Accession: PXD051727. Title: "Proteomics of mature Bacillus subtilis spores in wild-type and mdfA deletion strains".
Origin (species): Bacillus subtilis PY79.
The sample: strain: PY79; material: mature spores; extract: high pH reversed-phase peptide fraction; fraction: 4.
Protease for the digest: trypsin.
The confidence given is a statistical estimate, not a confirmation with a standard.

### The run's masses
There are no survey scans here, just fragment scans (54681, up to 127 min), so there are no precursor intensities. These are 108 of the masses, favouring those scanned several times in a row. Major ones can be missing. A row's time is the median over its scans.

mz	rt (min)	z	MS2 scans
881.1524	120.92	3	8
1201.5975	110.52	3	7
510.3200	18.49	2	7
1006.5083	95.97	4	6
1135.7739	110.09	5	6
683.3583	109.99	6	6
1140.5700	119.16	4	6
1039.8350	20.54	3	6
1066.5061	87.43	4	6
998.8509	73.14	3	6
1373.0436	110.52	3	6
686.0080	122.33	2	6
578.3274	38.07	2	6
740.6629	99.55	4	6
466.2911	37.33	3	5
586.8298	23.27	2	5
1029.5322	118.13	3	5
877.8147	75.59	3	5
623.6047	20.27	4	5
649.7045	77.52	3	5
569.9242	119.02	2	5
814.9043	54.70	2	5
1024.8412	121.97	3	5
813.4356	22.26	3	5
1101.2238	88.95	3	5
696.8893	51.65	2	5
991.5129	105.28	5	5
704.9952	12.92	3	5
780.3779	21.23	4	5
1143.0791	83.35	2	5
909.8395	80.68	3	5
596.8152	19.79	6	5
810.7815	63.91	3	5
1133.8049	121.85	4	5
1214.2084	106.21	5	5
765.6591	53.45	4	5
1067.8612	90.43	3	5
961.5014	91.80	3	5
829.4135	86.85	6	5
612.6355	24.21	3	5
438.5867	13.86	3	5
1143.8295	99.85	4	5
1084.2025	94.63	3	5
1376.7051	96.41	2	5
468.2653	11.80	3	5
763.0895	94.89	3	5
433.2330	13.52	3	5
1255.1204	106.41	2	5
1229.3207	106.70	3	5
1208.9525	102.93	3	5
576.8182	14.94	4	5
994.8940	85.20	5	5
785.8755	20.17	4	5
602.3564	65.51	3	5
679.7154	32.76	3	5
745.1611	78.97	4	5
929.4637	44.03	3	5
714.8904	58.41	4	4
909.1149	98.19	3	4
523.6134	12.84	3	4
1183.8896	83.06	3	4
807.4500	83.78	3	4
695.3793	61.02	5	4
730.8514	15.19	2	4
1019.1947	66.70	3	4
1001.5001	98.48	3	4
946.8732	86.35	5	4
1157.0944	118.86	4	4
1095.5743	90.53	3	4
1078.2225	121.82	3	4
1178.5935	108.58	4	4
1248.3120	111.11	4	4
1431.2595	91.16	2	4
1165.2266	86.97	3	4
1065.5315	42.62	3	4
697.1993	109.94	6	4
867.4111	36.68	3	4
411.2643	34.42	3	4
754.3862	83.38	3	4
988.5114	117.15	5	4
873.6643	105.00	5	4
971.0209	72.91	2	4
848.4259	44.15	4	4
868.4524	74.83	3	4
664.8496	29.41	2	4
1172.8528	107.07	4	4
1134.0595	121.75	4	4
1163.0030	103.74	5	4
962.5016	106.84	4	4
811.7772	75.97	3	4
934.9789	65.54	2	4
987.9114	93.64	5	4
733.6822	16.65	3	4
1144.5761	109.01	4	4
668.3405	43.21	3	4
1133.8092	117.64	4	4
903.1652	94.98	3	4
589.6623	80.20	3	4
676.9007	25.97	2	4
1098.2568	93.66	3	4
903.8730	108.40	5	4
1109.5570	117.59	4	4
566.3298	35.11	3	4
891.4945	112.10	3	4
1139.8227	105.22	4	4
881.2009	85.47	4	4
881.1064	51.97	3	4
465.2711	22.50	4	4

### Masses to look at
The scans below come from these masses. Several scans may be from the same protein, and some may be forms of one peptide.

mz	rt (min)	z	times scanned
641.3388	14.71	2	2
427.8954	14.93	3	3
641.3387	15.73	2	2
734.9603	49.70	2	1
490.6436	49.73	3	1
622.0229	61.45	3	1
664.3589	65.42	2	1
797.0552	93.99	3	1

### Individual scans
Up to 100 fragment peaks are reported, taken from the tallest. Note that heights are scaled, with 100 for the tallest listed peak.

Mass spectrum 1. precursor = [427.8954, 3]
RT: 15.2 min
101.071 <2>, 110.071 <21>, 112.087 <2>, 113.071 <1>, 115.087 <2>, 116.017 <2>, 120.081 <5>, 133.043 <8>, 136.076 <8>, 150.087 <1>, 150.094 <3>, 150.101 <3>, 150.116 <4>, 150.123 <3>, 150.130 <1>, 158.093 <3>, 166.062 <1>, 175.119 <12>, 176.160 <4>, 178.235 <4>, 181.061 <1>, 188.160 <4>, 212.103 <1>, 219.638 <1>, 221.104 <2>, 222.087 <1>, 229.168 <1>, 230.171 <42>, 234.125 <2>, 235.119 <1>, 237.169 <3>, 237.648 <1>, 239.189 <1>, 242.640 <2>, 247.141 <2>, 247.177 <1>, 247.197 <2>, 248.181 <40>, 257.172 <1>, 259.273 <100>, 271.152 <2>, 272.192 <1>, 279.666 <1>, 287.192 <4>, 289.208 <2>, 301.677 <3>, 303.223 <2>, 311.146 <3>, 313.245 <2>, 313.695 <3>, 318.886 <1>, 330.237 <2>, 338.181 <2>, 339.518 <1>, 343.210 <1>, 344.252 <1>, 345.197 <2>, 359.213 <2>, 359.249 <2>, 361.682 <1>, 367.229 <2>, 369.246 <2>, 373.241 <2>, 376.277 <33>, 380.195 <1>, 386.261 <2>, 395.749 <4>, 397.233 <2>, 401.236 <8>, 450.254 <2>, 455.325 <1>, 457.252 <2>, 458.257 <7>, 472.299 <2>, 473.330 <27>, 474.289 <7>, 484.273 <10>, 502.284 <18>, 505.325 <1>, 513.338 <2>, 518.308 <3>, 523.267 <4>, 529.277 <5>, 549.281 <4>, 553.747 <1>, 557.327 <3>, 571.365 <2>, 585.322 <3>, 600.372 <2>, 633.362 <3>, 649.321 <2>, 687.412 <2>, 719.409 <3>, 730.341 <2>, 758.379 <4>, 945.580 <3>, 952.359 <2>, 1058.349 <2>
Likeliest peptide: (+229.16)-GNTM(+15.99)C(+57.02)PK(+229.16) - very strong, 99%
Annotated peaks:
y1	376.277
y2	473.330
y2(2+)	237.169
y3	633.362
b1	287.192
b2	401.236
b3	502.284
b4	649.321
y1-NH3	359.249
b3-H2O	484.273
b4-CH4SO	585.322
a2	373.241
a3	474.289
imm C(cam)	133.043
whole tag	230.171

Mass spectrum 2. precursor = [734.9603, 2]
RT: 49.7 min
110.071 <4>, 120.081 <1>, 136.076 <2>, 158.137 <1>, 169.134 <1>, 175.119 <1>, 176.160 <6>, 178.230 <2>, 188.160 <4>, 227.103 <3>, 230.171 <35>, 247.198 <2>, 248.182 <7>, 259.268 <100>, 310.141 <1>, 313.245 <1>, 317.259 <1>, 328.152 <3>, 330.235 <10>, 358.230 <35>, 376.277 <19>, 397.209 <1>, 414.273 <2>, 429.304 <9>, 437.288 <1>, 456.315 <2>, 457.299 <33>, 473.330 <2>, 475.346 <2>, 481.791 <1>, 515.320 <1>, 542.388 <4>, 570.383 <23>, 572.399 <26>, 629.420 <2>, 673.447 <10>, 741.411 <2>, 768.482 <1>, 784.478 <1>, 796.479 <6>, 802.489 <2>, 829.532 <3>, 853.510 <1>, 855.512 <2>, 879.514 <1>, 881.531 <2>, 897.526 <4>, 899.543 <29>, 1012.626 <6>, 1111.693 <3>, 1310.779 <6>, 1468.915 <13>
Likeliest peptide: (+229.16)-QVLPETPVK(+229.16) - very strong, 99%
Annotated peaks:
y1	376.277
y2	475.346
y3	572.399
y4	673.447
y5	802.489
y6	899.543
y7	1012.626
y8	1111.693
b1	358.230
b2	457.299
b3	570.383
b5	796.479
b6	897.526
y5-H2O	784.478
y6-H2O	881.531
b6-H2O	879.514
a1	330.235
a2	429.304
a3	542.388
a5	768.482
precursor	1468.915
int. PE	227.103
int. PET-H2O	310.141
int. PET	328.152
whole tag	230.171

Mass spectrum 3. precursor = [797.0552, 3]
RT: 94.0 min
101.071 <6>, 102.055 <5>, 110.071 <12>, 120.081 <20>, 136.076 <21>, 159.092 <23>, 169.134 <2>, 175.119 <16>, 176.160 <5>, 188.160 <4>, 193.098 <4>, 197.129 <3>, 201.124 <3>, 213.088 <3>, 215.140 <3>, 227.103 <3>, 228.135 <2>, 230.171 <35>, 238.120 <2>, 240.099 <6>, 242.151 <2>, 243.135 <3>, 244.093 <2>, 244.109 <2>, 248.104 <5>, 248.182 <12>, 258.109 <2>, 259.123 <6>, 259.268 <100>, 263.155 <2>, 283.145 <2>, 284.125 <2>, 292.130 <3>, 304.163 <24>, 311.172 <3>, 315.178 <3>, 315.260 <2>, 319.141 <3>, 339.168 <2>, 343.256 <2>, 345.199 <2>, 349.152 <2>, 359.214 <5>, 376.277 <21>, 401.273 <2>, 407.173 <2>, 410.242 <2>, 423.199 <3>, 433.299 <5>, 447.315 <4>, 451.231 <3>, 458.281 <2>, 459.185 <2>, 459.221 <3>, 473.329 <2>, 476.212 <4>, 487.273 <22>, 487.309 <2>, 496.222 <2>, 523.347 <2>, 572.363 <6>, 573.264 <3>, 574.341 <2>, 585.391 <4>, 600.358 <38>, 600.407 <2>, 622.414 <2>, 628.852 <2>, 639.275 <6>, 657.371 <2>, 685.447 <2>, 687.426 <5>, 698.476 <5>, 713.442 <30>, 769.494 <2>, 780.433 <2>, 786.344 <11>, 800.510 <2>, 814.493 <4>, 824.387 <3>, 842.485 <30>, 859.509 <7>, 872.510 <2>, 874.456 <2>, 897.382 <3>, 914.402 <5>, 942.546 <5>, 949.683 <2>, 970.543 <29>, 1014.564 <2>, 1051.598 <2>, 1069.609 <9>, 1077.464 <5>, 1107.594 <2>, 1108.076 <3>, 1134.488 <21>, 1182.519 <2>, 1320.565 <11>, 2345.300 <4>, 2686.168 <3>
Likeliest peptide: (+229.16)-EQLLEQVWGYQFYGDER - strong, 90%
Annotated peaks:
y1	175.119
y2	304.163
y4	476.212
y5	639.275
y6	786.344
y7	914.402
y8	1077.464
y9	1134.488
y10	1320.565
b1	359.214
b2	487.273
b3	600.358
b4	713.442
b5	842.485
b6	970.543
b7	1069.609
y4-NH3	459.185
y7-NH3	897.382
b7-H2O	1051.598
a3	572.363
a4	685.447
a5	814.493
a6	942.546
int. LE-CO	215.140
int. QV	228.135
int. EQ-H2O	240.099
int. QL	242.151
int. LE	243.135
int. WG	244.109
int. EQ	258.109
int. YQ	292.130
int. GYQ	349.152
int. WGY	407.173
int. GYQF	496.222
imm Q	101.071
imm E	102.055
imm F	120.081
imm Y	136.076
imm W	159.092
whole tag	230.171

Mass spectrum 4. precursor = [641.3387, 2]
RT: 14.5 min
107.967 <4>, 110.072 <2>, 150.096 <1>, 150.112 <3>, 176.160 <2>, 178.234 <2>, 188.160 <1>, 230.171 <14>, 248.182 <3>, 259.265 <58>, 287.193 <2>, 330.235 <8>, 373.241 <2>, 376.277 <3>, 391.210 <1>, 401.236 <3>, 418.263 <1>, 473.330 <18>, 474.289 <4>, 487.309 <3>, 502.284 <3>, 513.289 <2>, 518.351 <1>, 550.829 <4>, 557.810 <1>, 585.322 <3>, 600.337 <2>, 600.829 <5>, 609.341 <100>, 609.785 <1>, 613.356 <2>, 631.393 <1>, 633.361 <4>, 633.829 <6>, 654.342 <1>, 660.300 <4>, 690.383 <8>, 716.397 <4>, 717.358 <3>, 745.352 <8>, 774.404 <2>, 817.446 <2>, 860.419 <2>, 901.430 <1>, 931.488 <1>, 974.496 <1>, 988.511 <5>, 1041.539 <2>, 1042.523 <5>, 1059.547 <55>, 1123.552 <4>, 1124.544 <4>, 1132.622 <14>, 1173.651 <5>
Same neutral mass as scan 1, in a different charge state. The peaks in common include that scan's b1, b2, b3, y1, y2 and y3.
Likeliest peptide: (+229.16)-GNTM(+15.99)C(+57.02)PK(+229.16) - strong, 90%
Annotated peaks:
y1	376.277
y2	473.330
y3	633.361
b1	287.193
b2	401.236
b3	502.284
y4-CH4SO	716.397
y5-CH4SO	817.446
y6-CH4SO	931.488
b4-CH4SO	585.322
b5-CH4SO	745.352
a2	373.241
a3	474.289
precursor-CH4SO(2+)	609.341
whole tag	230.171

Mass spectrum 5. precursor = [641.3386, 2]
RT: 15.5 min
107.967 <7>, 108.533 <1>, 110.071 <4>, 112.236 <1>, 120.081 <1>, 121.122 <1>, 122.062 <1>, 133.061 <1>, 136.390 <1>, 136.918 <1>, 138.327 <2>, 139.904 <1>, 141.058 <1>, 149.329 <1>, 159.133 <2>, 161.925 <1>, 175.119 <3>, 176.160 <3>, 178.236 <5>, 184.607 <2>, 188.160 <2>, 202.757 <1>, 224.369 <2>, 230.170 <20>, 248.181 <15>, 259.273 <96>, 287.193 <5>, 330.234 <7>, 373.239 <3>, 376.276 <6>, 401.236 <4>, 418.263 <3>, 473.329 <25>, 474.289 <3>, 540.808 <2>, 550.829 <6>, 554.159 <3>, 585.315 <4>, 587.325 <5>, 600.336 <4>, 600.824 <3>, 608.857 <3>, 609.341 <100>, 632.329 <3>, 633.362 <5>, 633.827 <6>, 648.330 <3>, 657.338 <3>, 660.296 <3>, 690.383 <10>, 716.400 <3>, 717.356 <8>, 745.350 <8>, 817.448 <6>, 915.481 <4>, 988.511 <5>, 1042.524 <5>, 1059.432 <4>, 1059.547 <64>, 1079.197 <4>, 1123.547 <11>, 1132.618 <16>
The same precursor as scan 4. Recurring here: that scan's b1, b2, y1, y2 and y3.
Likeliest peptide: (+229.16)-GNTM(+15.99)C(+57.02)PK(+229.16) - strong, 90%
Annotated peaks:
y1	376.276
y2	473.329
y3	633.362
b1	287.193
b2	401.236
y4-CH4SO	716.400
y5-CH4SO	817.448
b5-CH4SO	745.350
a2	373.239
a3	474.289
precursor-CH4SO(2+)	609.341
precursor-H2O(2+)	632.329
whole tag	230.170

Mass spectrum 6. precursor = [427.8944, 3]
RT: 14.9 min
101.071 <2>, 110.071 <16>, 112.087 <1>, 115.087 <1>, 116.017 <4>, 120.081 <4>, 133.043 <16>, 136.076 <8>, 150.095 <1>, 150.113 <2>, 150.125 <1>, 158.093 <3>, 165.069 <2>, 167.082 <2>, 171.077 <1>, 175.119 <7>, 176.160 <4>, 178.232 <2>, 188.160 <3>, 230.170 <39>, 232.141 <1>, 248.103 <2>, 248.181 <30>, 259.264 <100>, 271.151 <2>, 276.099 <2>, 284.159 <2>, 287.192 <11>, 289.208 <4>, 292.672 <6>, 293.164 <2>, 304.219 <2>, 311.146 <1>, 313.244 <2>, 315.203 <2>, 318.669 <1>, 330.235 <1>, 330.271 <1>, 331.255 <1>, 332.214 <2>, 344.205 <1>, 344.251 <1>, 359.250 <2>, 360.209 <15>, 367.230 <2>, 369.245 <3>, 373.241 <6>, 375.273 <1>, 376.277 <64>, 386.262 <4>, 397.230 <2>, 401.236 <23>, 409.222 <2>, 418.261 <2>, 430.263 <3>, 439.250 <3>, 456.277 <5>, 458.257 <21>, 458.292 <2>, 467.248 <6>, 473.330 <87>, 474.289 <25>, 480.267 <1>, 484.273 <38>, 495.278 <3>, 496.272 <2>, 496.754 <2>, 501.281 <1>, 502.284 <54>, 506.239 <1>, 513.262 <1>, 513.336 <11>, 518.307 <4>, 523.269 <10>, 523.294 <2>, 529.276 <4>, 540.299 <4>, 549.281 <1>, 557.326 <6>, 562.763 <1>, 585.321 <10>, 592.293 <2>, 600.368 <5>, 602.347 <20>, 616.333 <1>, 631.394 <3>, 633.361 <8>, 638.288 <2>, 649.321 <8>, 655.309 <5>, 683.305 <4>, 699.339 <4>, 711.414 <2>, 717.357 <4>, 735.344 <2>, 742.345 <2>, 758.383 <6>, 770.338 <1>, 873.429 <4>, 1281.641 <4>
Same neutral mass as scan 5, at another charge. Shared peaks include that scan's b1, b2, y1, y2 and y3.
Likeliest peptide: (+229.16)-GNTM(+15.99)C(+57.02)PK(+229.16) - very strong, 99%
Annotated peaks:
y1	376.277
y2	473.330
y3	633.361
b1	287.192
b2	401.236
b3	502.284
b4	649.321
y1-NH3	359.250
y3-NH3	616.333
b3-H2O	484.273
b4-CH4SO	585.321
a2	373.241
a3	474.289
imm C(cam)	133.043
whole tag	230.170

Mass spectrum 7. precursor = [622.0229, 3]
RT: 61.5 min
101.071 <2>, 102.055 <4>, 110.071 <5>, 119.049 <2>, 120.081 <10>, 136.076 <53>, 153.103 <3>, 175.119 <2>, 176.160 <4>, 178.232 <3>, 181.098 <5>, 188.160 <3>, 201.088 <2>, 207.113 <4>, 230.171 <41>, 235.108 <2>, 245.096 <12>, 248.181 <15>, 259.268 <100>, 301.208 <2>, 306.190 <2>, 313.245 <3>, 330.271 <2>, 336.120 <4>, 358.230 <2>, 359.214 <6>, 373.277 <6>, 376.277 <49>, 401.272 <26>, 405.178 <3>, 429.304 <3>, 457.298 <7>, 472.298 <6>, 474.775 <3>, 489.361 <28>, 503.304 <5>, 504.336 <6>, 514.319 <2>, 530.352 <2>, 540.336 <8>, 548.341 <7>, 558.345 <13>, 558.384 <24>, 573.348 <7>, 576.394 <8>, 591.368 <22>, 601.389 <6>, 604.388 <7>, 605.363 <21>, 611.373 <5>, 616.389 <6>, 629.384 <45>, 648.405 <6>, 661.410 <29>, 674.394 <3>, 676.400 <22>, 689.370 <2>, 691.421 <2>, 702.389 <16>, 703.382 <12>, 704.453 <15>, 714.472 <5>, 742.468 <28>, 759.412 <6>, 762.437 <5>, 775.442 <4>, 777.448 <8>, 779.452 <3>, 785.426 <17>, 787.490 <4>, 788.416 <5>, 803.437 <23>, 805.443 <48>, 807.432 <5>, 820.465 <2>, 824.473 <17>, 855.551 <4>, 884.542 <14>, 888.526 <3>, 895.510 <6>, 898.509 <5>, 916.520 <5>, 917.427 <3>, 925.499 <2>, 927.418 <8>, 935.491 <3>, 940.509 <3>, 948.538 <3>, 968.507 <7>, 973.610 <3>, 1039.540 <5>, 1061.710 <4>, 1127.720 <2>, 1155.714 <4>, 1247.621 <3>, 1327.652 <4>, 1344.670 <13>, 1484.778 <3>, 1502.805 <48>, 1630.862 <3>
Likeliest peptide: (+229.16)-EITETIPM(+15.99)ISQK(+229.16) - very strong, 99%
Annotated peaks:
y1	376.277
y2	504.336
y3	591.368
y4	704.453
y6	948.538
y6(2+)	474.775
b1	359.214
b2	472.298
b3	573.348
b4	702.389
b5	803.437
b6	916.520
y5-CH4SO	787.490
y6-CH4SO	884.542
b5-H2O	785.426
b6-H2O	898.509
a4	674.394
a5	775.442
a6	888.526
imm Q	101.071
imm E	102.055
whole tag	230.171

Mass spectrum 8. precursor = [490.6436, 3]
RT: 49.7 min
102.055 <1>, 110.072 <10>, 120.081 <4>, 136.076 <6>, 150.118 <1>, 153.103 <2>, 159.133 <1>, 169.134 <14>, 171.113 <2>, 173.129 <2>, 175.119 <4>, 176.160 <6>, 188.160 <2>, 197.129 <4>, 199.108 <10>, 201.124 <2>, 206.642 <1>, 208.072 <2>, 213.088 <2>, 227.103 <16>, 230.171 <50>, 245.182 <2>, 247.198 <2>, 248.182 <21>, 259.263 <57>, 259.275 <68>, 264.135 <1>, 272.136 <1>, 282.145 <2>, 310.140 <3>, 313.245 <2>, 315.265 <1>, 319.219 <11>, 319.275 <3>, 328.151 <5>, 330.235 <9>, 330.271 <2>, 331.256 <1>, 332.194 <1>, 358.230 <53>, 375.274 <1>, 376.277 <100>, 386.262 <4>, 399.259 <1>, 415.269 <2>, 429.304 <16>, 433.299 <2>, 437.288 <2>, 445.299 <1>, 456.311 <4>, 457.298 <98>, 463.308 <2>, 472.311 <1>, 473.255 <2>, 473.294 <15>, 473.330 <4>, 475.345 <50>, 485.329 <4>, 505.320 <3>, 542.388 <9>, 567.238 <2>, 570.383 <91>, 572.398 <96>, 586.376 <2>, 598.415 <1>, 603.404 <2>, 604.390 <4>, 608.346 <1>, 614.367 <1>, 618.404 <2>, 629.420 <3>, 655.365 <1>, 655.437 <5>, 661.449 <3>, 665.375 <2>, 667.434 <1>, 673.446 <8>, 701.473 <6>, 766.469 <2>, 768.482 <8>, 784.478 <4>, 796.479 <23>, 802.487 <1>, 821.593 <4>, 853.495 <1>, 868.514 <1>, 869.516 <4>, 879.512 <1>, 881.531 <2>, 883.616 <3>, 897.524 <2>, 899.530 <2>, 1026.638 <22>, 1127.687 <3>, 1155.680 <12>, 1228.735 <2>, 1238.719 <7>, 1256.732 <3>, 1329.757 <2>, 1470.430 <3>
Likeliest peptide: (+229.16)-QVLPETPVK(+229.16) as its M+1 isotope - very strong, 99%
Annotated peaks:
y1	376.277
y2	475.345
y3	572.398
y4	673.446
y5	802.487
b1	358.230
b2	457.298
b3	570.383
b4	667.434
b5	796.479
b6	897.524
y4-H2O	655.437
y5-H2O	784.478
y6-H2O	881.531
b6-H2O	879.512
a1	330.235
a2	429.304
a3	542.388
a5	768.482
int. PV-CO	169.134
int. TP-CO	171.113
int. PV	197.129
int. TP	199.108
int. PE	227.103
int. PET-H2O	310.140
int. PET	328.151
imm E	102.055
whole tag	230.171

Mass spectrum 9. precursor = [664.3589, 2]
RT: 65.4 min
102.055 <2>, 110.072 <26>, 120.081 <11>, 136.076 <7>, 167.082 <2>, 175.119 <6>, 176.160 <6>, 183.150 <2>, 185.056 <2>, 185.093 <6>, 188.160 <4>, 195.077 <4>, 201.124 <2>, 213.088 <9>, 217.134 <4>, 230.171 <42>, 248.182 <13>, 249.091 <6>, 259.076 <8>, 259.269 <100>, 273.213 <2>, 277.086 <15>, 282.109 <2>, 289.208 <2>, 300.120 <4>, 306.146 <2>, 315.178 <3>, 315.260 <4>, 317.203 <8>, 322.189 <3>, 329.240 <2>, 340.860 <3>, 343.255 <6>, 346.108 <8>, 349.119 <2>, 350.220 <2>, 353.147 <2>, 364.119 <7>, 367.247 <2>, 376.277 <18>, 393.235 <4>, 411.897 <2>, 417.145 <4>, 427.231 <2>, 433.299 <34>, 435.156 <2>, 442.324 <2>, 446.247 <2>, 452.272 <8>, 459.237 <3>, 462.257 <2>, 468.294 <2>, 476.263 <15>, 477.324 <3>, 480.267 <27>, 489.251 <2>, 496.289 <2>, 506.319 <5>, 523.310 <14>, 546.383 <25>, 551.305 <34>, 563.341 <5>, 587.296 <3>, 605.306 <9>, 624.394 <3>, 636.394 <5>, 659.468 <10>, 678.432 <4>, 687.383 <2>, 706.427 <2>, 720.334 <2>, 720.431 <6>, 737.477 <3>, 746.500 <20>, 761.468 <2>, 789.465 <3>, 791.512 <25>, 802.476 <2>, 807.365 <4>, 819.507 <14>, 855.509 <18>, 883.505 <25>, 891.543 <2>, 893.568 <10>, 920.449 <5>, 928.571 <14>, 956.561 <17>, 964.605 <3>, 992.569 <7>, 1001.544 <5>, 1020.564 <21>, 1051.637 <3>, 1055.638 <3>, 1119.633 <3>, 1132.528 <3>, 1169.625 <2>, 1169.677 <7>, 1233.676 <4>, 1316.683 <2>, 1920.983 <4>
Likeliest peptide: M(+15.99)ESAFSLLGK(+229.16) - very strong, 99%
Annotated peaks:
y1	376.277
y2	433.299
y3	546.383
y4	659.468
y5	746.500
y6	893.568
y7	964.605
y8	1051.637
b2	277.086
b3	364.119
b4	435.156
b2-CH4SO	213.088
b2-H2O	259.076
b3-CH4SO	300.120
b3-H2O	346.108
b4-H2O	417.145
a2	249.091
int. SAF	306.146
imm E	102.055
imm F	120.081
whole tag	230.171

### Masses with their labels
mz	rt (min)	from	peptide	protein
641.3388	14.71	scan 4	(+229.16)-GNTM(+15.99)C(+57.02)PK(+229.16)	yodB
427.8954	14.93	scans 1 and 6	(+229.16)-GNTM(+15.99)C(+57.02)PK(+229.16)	yodB
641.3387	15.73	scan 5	(+229.16)-GNTM(+15.99)C(+57.02)PK(+229.16)	yodB
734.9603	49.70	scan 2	(+229.16)-QVLPETPVK(+229.16)	yodB
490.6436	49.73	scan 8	(+229.16)-QVLPETPVK(+229.16) as its M+1 isotope	yodB
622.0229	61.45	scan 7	(+229.16)-EITETIPM(+15.99)ISQK(+229.16)	yodB
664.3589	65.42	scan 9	M(+15.99)ESAFSLLGK(+229.16)	yodB
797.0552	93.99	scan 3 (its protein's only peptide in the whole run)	(+229.16)-EQLLEQVWGYQFYGDER	yclJ (rests on one peptide)

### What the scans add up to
- Scans 1, 2, 4, 5, 6, 7, 8 and 9: 4 peptides of HTH-type transcriptional regulator YodB (yodB, O34844). These scans cover residues 2-18, 37-48 and 66-74 of its 112 residues.